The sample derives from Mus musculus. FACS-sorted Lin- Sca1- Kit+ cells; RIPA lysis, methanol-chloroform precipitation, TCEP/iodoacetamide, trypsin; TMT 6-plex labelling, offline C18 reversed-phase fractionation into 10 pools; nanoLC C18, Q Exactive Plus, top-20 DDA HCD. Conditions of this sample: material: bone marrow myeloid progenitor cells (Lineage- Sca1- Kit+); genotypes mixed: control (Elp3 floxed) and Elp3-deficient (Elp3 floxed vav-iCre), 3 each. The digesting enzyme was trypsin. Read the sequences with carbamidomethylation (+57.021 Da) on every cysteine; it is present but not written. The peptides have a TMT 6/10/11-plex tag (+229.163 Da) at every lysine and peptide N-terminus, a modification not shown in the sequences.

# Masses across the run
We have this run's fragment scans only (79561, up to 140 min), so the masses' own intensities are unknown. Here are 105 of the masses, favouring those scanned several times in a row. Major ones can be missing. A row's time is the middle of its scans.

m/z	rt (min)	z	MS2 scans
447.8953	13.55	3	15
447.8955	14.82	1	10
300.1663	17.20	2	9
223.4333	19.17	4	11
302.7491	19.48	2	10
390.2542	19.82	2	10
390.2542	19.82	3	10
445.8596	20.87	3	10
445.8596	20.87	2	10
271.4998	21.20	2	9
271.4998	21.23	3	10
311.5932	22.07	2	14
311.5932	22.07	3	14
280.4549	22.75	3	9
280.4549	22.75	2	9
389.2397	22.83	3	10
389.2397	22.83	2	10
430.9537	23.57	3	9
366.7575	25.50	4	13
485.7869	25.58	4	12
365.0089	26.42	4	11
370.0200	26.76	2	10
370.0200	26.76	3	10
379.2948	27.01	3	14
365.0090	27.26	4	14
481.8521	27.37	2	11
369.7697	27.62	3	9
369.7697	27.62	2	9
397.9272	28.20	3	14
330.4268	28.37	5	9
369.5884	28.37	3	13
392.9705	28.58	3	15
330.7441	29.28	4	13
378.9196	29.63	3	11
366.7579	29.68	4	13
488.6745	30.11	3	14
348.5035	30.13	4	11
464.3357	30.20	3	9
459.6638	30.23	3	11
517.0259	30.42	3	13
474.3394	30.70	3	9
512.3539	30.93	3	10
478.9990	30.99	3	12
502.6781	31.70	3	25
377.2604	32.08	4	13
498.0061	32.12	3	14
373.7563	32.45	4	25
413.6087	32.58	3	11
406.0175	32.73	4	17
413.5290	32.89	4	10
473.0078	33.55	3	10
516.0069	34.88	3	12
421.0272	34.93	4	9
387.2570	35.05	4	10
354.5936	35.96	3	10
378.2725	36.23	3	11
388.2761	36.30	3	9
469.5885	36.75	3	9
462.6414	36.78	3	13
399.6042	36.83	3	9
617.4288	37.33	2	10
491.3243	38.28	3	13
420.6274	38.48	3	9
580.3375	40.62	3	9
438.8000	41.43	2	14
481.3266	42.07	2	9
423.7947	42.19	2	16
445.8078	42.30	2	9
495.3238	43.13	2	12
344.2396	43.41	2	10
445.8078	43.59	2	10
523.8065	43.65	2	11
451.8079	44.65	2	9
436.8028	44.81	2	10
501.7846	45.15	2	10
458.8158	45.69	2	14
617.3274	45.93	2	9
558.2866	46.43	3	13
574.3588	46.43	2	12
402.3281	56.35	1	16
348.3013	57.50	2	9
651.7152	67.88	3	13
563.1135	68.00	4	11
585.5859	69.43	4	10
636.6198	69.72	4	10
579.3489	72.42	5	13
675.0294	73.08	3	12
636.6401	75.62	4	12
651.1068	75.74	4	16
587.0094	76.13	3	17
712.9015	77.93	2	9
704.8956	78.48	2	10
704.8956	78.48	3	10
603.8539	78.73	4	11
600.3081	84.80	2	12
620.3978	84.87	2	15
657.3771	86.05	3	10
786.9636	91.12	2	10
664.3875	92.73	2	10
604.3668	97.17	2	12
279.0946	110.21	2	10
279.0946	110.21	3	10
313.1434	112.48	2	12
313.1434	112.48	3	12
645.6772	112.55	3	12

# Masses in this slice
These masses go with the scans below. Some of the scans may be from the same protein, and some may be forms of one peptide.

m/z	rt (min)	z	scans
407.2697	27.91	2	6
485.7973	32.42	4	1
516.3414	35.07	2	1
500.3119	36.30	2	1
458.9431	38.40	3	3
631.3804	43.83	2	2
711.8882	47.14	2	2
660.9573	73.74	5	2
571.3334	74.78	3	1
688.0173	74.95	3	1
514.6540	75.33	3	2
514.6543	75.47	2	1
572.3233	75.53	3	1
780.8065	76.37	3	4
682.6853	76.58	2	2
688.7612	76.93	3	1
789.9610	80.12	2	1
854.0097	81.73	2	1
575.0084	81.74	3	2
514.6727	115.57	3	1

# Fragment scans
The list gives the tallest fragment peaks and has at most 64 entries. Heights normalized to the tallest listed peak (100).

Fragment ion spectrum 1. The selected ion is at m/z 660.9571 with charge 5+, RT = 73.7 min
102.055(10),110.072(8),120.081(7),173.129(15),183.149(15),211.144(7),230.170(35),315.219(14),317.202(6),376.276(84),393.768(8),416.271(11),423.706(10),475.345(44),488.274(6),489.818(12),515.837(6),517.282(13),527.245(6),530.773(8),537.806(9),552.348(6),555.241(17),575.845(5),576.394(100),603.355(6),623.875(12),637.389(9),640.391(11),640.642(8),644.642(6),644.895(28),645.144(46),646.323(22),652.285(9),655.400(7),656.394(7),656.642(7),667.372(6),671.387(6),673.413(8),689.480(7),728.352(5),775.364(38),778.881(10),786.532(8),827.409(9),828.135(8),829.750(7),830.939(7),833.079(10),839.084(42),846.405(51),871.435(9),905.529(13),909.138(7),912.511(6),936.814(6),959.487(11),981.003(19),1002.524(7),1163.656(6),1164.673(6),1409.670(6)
Candidate: SEAEEAITSFN[+0.9840]GHKPPGSSEPITVK
Conf.: fairly confident
What each peak is:
576.394: y3
376.276: y1
846.405: b6
475.345: y2
839.084: b20+++
775.364: b5
230.170: whole tag
646.323: b4
981.003: b14++
555.241: int(PPGSSE)
183.149: int(PI-CO)
517.282: b3
959.487: b7
102.055: Imm-E
871.435: b21+++
110.072: Imm-H
786.532: y5
393.768: y5++
909.138: b22+++
211.144: int(PI)
120.081: Imm-F
689.480: y4
552.348: int(GHK)
317.202: b1
1409.670: b11
667.372: int(N[+0.9840]GHK)

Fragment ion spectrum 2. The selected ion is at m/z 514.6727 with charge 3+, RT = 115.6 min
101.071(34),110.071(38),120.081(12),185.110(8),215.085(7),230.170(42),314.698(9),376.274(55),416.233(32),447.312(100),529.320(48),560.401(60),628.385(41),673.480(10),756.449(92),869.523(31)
Candidate: ADIVQLLLAK
Conf.: confident
What each peak is:
447.312: y2
756.449: b5
560.401: y3
376.274: y1
529.320: b3
230.170: whole tag
628.385: b4
101.071: Imm-Q
416.233: b2
869.523: b6
673.480: y4

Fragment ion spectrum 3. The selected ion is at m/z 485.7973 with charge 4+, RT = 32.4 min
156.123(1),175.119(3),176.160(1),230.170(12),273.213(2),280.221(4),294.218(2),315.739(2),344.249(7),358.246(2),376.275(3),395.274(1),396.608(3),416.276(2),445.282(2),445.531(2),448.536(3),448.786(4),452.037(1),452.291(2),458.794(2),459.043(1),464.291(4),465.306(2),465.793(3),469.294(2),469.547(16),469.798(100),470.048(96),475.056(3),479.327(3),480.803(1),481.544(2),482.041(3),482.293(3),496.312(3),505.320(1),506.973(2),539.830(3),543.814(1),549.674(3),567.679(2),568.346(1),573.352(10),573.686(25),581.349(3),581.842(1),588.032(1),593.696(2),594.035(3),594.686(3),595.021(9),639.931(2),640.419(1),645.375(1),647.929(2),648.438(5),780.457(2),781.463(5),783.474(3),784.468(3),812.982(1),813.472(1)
Candidate: KQM[+15.9949]SKEEK
Conf.: fairly confident
What each peak is:
469.798: parent-CH4SO++++
470.048: parent-CH4SO++++ isotope
230.170: whole tag
496.312: y4++
376.275: y1
539.830: y5++
294.218: b1++
481.544: parent-NH3++++
358.246: b2++
505.320: y2

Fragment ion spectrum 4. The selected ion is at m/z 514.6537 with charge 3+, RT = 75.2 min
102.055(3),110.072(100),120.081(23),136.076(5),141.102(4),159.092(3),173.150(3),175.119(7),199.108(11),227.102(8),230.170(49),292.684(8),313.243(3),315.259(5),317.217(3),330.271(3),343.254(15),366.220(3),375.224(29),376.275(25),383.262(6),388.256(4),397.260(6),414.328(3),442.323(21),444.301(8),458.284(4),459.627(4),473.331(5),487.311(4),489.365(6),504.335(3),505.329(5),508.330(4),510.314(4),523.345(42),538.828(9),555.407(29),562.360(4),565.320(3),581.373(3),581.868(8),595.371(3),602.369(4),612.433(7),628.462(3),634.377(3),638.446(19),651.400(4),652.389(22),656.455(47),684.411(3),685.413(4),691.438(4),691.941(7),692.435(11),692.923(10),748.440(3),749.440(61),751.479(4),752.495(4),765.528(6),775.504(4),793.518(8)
Candidate: LVLTHPEKF
Conf.: confident
What each peak is:
110.072: Imm-H
749.440: y4
230.170: whole tag
656.455: b4
523.345: y2
555.407: b3
375.224: y4++
120.081: Imm-F
652.389: y3
442.323: b2
638.446: b4-H2O
343.254: b1
199.108: int(PE-CO)
227.102: int(PE)
793.518: b5
397.260: b5++
315.259: a1
487.311: int(EK)
775.504: b5-H2O
388.256: b5-H2O++
414.328: a2
634.377: y3-H2O
628.462: a4
102.055: Imm-E
366.220: y4-H2O++

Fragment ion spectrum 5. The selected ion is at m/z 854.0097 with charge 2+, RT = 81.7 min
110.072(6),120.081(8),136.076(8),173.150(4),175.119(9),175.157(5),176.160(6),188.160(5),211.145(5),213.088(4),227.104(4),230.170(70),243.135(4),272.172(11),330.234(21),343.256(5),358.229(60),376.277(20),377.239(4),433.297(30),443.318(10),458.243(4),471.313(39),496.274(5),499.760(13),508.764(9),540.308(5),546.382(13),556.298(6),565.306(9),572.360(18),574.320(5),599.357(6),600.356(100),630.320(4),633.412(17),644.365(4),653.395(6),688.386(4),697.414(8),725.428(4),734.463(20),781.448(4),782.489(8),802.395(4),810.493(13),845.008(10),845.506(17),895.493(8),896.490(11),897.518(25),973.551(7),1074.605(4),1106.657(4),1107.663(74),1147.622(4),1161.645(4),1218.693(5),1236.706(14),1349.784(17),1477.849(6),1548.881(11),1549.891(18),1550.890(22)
Candidate: QLEPIYTSLGK
Conf.: confident
What each peak is:
600.356: b3
1107.663: y8
230.170: whole tag
358.229: b1
471.313: b2
433.297: y2
897.518: y6
330.234: a1
376.277: y1
734.463: y5
572.360: a3
633.412: y4
1349.784: y10
845.506: parent-H2O++ isotope
1236.706: y9
546.382: y3
810.493: b5
845.008: parent-H2O++
443.318: a2
136.076: Imm-Y
697.414: b4
973.551: b6
211.145: int(PI)
1218.693: y9-H2O
227.104: int(EP)
1074.605: b7
1161.645: b8
243.135: int(LE)

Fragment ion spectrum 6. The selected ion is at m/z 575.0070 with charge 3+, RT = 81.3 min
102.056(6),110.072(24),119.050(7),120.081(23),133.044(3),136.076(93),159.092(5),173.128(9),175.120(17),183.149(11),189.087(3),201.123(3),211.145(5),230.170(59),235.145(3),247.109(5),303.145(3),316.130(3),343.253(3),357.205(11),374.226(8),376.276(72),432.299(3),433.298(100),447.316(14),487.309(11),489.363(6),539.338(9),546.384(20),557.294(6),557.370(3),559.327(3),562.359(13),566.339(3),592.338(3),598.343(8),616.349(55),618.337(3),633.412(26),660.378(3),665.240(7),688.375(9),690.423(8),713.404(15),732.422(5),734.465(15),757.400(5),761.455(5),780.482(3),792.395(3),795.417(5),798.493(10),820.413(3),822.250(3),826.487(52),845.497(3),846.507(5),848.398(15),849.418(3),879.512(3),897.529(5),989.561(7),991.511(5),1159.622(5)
Candidate: not identified

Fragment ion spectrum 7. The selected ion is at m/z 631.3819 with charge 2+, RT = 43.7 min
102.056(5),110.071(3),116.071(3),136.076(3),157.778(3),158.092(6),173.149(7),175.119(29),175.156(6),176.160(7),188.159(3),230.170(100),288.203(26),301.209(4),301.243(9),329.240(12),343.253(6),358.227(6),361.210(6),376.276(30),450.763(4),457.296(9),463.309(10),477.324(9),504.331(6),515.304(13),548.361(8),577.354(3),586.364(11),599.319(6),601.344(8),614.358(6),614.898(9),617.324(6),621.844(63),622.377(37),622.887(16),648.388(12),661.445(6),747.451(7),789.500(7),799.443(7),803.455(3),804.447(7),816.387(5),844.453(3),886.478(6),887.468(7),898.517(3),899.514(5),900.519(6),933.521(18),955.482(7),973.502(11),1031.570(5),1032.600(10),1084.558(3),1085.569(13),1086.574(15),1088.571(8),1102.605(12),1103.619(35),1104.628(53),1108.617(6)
Candidate: VGEVGQSK
Conf.: fairly confident
What each peak is:
230.170: whole tag
622.377: parent-H2O++
376.276: y1
933.521: y7
515.304: b3
329.240: b1
648.388: y4
463.309: y2
301.243: a1
747.451: y5
799.443: b6
886.478: b7
102.056: Imm-E

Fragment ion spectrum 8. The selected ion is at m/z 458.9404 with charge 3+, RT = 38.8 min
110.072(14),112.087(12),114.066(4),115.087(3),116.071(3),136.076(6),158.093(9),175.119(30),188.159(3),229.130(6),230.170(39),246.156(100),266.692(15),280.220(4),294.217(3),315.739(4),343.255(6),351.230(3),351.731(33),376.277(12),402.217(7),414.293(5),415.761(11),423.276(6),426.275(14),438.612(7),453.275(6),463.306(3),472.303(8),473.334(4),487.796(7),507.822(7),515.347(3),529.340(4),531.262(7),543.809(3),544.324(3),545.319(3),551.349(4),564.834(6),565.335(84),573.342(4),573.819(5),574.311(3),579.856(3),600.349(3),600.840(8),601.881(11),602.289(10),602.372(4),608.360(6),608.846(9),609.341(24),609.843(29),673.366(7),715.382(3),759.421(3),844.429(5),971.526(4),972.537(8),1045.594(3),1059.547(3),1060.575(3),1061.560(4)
Candidate: KDQLADAR
Conf.: confident
What each peak is:
246.156: y2
565.335: b6++
230.170: whole tag
351.731: b2++
175.119: y1
112.087: Imm-R-NH3
415.761: b3++
158.093: y1-NH3
472.303: b4++
673.366: y6
507.822: b5++
229.130: y2-NH3
294.217: b1++

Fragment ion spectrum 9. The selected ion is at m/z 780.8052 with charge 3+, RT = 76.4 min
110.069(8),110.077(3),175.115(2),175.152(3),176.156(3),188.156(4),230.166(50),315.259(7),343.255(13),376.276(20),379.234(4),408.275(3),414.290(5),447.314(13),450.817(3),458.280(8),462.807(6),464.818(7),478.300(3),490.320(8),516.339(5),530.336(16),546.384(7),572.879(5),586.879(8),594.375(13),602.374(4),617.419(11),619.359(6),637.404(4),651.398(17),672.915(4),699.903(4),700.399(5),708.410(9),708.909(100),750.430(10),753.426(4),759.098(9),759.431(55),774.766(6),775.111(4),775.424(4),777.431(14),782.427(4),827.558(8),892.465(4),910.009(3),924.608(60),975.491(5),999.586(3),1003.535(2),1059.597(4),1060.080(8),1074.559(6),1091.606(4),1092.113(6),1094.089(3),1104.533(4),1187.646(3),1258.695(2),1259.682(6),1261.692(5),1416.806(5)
Candidate: IASTLKDNDPPIAVAK
Conf.: fairly confident
What each peak is:
708.909: b9++
924.608: y7
376.276: y1
651.398: b8++
594.375: b7++
343.255: b1
447.314: y2
617.419: y4
827.558: y6
315.259: a1
546.384: y3
462.807: y7++
414.290: b2
1416.806: b9
700.399: b9-NH3++
379.234: int(PPIA)
602.374: b4
699.903: b9-H2O++
999.586: y15++
478.300: int(PPIAV)

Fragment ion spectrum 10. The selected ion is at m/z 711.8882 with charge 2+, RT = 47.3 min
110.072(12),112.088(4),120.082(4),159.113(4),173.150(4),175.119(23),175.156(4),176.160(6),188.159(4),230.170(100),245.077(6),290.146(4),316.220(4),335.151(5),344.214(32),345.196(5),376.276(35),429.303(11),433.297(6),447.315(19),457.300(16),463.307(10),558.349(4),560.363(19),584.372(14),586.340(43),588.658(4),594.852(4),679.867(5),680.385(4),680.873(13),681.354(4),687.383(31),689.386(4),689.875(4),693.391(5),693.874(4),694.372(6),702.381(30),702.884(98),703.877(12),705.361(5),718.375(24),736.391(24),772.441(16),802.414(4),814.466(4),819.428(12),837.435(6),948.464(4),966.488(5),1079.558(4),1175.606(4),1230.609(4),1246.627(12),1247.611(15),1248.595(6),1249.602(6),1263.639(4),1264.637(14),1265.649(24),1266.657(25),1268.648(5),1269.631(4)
Candidate: NLETP[+15.9949]SCK
Conf.: leaning
What each peak is:
230.170: whole tag
702.884: parent-H2O++
586.340: b3
376.276: y1
344.214: b1
687.383: b4
736.391: y4
718.375: y4-H2O
457.300: b2
819.428: y5-H2O
429.303: a2
837.435: y5
966.488: y6
1079.558: y7
316.220: a1
948.464: y6-H2O
558.349: a3

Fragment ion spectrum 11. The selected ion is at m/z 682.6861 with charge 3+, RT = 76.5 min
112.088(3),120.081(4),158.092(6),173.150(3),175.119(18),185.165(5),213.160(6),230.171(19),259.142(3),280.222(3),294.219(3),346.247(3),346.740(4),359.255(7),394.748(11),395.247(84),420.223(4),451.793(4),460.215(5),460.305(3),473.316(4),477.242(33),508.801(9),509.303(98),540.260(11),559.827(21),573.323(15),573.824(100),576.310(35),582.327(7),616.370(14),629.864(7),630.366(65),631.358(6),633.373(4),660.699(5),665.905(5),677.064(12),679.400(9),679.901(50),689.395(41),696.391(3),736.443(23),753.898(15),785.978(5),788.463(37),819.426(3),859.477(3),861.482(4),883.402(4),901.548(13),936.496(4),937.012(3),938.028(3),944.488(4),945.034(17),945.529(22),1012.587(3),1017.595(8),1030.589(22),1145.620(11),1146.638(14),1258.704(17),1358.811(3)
Candidate: TMTQKDVEDMFSR
Conf.: fairly confident
What each peak is:
573.824: b6-NH3++
230.171: whole tag
175.119: y1
753.898: b9++
573.323: b6-H2O++
1146.638: b6-NH3
1145.620: b6-H2O
540.260: y4
582.327: b6++
158.092: y1-NH3
120.081: Imm-F
883.402: y7
696.391: b8++
112.088: Imm-R-NH3
819.426: b10++
Apparently also in the isolation window: KSDIDEIVLVGGSTR (3+, m/z 683.07): y4 420.223, y5 477.242, y6 576.310, y7 689.395, y8 788.463, y9 901.548, b5 1017.595, y10 1030.589, y12 1258.704

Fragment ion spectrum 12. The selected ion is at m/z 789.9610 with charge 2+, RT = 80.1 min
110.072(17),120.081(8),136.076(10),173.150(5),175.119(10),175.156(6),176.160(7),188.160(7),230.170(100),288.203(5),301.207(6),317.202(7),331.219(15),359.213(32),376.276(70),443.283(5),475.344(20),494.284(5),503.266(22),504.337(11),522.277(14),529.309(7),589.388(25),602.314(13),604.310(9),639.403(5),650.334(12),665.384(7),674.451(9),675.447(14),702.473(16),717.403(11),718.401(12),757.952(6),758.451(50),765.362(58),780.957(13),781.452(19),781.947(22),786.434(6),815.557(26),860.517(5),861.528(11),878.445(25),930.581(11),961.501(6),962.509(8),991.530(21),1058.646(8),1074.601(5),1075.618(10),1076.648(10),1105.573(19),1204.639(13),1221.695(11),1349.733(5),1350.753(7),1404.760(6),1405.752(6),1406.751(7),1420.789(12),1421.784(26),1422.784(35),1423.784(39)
Candidate: ASDTSLTQGLK
Conf.: confident
What each peak is:
230.170: whole tag
376.276: y1
758.451: y5-NH3
781.947: parent-NH3++ isotope
503.266: b3
781.452: parent-NH3++
780.957: parent-H2O++
1076.648: y8
604.310: b4
1058.646: y8-H2O
301.207: b1

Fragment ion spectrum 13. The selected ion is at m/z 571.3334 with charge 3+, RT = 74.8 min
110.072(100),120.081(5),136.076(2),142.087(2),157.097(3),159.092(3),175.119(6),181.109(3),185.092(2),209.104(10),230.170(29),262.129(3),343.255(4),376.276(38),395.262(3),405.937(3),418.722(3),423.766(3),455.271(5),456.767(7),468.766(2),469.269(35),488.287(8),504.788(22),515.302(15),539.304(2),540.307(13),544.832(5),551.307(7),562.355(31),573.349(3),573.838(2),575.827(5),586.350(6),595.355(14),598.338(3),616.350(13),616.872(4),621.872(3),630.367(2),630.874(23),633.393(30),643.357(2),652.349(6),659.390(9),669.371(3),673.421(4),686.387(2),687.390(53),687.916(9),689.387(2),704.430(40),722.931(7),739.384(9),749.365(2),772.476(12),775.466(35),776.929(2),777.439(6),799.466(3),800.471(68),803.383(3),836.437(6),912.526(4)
Candidate: LGDTALHAAAWK
Conf.: confident
What each peak is:
110.072: Imm-H
800.471: b6
687.390: b5
704.430: y4
376.276: y1
469.269: b7++
775.466: y5
562.355: y2
633.393: y3
230.170: whole tag
504.788: b8++
515.302: b3
616.350: b4
540.307: b9++
772.476: a6
209.104: int(HA)
659.390: a5
456.767: y6++
575.827: b10++
912.526: y6
343.255: b1
181.109: int(HA-CO)
669.371: b5-H2O
159.092: Imm-W
598.338: b4-H2O

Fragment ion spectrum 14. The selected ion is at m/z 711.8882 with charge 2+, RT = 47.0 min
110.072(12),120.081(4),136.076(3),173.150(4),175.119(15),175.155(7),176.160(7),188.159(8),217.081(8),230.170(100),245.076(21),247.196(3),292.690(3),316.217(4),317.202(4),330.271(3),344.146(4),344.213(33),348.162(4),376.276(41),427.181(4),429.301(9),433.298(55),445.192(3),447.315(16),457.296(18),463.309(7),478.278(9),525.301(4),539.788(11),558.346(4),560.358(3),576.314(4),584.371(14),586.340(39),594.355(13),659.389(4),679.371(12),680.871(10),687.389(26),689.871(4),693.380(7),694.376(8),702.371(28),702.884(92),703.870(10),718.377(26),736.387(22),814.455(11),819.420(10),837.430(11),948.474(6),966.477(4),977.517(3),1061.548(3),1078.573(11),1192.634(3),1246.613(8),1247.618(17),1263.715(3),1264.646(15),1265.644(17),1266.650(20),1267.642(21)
Candidate: NLETP[+15.9949]SCK
Conf.: leaning
What each peak is:
230.170: whole tag
702.884: parent-H2O++
376.276: y1
586.340: b3
344.213: b1
718.377: y4-H2O
687.389: b4
736.387: y4
457.296: b2
837.430: y5
819.420: y5-H2O
429.301: a2
948.474: y6-H2O
344.146: int(ETP[+15.9949])
966.477: y6
659.389: a4
558.346: a3
316.217: a1
1061.548: y7-H2O

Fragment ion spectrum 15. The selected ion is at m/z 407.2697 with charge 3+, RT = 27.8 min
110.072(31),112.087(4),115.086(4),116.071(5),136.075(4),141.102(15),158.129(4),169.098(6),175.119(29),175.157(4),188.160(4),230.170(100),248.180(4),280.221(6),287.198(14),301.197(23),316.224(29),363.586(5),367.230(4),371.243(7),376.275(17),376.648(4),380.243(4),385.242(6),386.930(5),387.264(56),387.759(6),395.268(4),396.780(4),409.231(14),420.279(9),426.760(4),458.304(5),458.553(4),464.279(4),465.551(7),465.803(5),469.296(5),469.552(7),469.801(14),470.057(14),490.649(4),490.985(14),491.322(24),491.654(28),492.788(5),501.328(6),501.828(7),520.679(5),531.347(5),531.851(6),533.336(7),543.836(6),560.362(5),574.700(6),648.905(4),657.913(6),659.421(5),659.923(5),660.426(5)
Candidate: none found

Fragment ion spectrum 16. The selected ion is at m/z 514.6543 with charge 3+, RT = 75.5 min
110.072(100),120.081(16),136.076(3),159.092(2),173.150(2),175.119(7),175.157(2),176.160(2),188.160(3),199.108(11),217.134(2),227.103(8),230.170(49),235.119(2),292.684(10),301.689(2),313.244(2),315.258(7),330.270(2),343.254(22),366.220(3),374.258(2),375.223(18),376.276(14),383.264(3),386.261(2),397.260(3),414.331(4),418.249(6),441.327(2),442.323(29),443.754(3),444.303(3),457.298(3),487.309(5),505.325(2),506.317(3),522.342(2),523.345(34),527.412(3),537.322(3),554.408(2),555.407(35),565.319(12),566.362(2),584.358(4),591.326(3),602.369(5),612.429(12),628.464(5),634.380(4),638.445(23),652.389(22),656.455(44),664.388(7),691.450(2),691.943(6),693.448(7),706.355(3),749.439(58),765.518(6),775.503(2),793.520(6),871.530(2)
The same precursor as scan 4 and at about the same time. Shared peaks include scan 4's b3, b4, b5, b5++, y2, y3, y4 and y4++.
Candidate: LVLTHPEKF
Conf.: confident
What each peak is:
110.072: Imm-H
749.439: y4
230.170: whole tag
656.455: b4
555.407: b3
523.345: y2
442.323: b2
638.445: b4-H2O
652.389: y3
343.254: b1
375.223: y4++
120.081: Imm-F
199.108: int(PE-CO)
227.103: int(PE)
315.258: a1
793.520: b5
765.518: a5
487.309: int(EK)
628.464: a4
414.331: a2
634.380: y3-H2O
584.358: int(PEK)
397.260: b5++
506.317: y2-NH3
366.220: y4-H2O++
443.754: y5++
527.412: a3
775.503: b5-H2O
235.119: int(HP)

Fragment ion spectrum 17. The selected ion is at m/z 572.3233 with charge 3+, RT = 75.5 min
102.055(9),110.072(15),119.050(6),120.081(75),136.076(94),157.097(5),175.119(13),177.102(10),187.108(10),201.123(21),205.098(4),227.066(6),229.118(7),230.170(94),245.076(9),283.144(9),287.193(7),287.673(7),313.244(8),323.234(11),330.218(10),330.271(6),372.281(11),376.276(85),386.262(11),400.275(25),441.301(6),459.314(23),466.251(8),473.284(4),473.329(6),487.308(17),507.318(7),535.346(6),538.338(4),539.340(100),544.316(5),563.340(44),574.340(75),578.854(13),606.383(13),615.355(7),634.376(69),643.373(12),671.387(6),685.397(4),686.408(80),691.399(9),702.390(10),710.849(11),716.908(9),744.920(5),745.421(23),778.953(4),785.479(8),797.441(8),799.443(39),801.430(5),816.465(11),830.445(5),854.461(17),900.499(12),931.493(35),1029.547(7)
Candidate: GLSSILDPARWNR with an M+1 precursor
Conf.: fairly confident
What each peak is:
230.170: whole tag
574.340: b4
799.443: y6
400.275: b2
459.314: a3
487.308: b3
175.119: y1
372.281: a2
702.390: y5
287.193: b1

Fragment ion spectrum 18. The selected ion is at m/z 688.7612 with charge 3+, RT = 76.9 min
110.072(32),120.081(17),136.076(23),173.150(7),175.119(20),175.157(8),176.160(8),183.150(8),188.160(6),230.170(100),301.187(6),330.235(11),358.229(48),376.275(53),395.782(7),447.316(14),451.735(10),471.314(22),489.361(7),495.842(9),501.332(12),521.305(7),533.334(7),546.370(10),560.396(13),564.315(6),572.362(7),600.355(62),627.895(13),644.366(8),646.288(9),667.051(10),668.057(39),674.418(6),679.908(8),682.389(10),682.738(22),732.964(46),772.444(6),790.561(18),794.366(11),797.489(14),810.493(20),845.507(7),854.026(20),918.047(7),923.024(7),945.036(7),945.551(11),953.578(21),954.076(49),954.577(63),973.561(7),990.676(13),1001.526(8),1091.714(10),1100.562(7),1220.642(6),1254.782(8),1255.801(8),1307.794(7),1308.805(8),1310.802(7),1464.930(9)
Against scan 5, the neutral mass is about 357.26 Da heavier. The peaks in common include that scan's b1, b2, b3, b5, b6 and y1. Moved by the same mass: that scan's y2 to 790.561 (y3 here), y4 to 990.676 (y5 here), y5 to 1091.714 (y6 here), y6 to 1254.782 (y7 here), y8 to 1464.930 (y9 here).
Candidate: QLEPIYTSLGKK
Conf.: confident
What each peak is:
230.170: whole tag
600.355: b3
376.275: y1
358.229: b1
732.964: y9++
136.076: Imm-Y
471.314: b2
854.026: y11++
810.493: b5
790.561: y3
797.489: y10++
627.895: y7++
990.676: y5
330.235: a1
1091.714: y6
546.370: y6++
1464.930: y9
495.842: y5++
1254.782: y7
395.782: y3++
572.362: a3
845.507: y11-NH3++
973.561: b6

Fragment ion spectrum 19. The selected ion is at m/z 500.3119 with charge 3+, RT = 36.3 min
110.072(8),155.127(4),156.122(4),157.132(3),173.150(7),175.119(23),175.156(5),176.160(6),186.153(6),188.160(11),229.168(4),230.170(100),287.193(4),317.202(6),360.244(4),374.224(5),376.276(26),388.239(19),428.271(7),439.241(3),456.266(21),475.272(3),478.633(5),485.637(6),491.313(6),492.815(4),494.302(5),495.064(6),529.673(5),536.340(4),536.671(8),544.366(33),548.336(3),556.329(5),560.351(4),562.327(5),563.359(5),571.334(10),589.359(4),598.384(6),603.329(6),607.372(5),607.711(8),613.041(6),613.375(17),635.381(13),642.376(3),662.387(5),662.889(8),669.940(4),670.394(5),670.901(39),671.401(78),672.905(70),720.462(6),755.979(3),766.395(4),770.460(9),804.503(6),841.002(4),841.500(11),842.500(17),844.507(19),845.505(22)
Candidate: GSTQYKK
Conf.: fairly confident
What each peak is:
230.170: whole tag
376.276: y1
603.329: b4
563.359: y5++
562.327: b6++
374.224: b2
494.302: parent-H2O+++
766.395: b5
287.193: b1
475.272: b3

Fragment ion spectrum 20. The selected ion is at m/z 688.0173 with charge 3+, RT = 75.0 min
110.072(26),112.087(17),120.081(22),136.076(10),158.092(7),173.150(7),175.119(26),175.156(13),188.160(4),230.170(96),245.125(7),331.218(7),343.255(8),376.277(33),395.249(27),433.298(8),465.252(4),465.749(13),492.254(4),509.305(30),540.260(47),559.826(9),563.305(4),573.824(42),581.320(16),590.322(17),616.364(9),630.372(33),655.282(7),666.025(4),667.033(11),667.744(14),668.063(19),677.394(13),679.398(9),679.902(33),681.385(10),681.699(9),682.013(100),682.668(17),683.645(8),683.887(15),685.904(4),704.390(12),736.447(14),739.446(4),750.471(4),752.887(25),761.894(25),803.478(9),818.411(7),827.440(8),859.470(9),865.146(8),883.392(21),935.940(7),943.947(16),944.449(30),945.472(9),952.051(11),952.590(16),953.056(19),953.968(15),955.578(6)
Compared with scan 11, the neutral mass is about 15.99 Da heavier. Shared peaks include scan 11's y1, y4 and y7. Shifted by that mass, divided by the ion's charge: scan 11's b6++ to 590.322, b8++ to 704.390, b9++ to 761.894.
Candidate: TM[+15.9949]TQKDVEDMFSR
Conf.: fairly confident
What each peak is:
682.013: parent-H2O+++
230.170: whole tag
540.260: y4
944.449: b12++
175.119: y1
761.894: b9++
752.887: b9-H2O++
120.081: Imm-F
883.392: y7
112.087: Imm-R-NH3
590.322: b6++
581.320: b6-H2O++
704.390: b8++
331.218: b1
818.411: b10-H2O++
245.125: y2-NH3
655.282: y5
158.092: y1-NH3
935.940: b12-NH3++

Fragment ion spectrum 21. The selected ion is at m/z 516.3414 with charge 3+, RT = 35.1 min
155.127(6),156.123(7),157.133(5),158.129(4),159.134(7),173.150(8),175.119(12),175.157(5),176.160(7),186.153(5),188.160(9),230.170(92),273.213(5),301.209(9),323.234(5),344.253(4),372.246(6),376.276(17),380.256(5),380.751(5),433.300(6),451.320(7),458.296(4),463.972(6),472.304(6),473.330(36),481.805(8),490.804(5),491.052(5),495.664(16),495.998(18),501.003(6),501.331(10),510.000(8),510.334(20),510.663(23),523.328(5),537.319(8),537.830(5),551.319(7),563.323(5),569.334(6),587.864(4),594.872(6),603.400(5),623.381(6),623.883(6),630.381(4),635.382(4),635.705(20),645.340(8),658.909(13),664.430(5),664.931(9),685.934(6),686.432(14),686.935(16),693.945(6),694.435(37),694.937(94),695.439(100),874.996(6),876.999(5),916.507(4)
Candidate: EKARGLGK with an M+1 precursor
Conf.: leaning
What each peak is:
230.170: whole tag
510.334: parent-NH3+++
376.276: y1
510.000: parent-H2O+++
433.300: y2
472.304: b4++
603.400: y4
380.256: y5++

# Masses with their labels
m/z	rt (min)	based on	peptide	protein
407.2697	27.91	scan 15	unknown	-
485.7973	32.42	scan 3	KQM[+15.9949]SKEEK	Top1
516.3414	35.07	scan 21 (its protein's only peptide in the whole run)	EKARGLGK with an M+1 precursor (uncertain)	Lims1, if the peptide is right (rests on one peptide)
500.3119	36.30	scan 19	GSTQYKK	Dek
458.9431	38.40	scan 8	KDQLADAR	Top1
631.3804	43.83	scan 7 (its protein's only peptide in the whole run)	VGEVGQSK	Parp3 (rests on one peptide)
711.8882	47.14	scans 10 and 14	NLETP[+15.9949]SCK (uncertain)	Ak2, if the peptide is right
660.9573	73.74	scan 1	SEAEEAITSFN[+0.9840]GHKPPGSSEPITVK	Elavl1
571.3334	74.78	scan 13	LGDTALHAAAWK	Ostf1
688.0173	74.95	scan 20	TM[+15.9949]TQKDVEDMFSR	Elavl1
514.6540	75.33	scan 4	LVLTHPEKF	Pdia4
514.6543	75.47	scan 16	LVLTHPEKF	Pdia4
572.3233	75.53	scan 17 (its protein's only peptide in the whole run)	GLSSILDPARWNR with an M+1 precursor	Arhgef1 (rests on one peptide)
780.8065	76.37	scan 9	IASTLKDNDPPIAVAK	Pdia4
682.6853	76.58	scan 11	TMTQKDVEDMFSR	Elavl1
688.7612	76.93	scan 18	QLEPIYTSLGKK	Pdia4
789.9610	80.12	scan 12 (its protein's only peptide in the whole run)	ASDTSLTQGLK	Sik1 (rests on one peptide)
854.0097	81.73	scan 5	QLEPIYTSLGK	Pdia4
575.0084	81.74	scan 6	unknown	-
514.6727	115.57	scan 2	ADIVQLLLAK	Ostf1

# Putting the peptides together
- Scans 1, 11 and 20: 2 peptides of ELAV-like protein 1 (Elavl1, P70372). These scans cover residues 116-128 and 158-182 of its 326 residues.
- Scans 2 and 13: 2 peptides of Osteoclast-stimulating factor 1 (Ostf1, Q62422). These scans cover residues 139-150 and 153-162 of its 215 residues.
- Scans 3 and 8: 2 peptides of DNA topoisomerase 1 (Top1, Q04750). These scans cover residues 319-326 and 657-664 of its 767 residues.
- Scans 4, 5, 9, 16 and 18: 4 peptides of Protein disulfide-isomerase A4 (Pdia4, P08003). These scans cover residues 97-112, 348-356 and 553-564 of its 638 residues.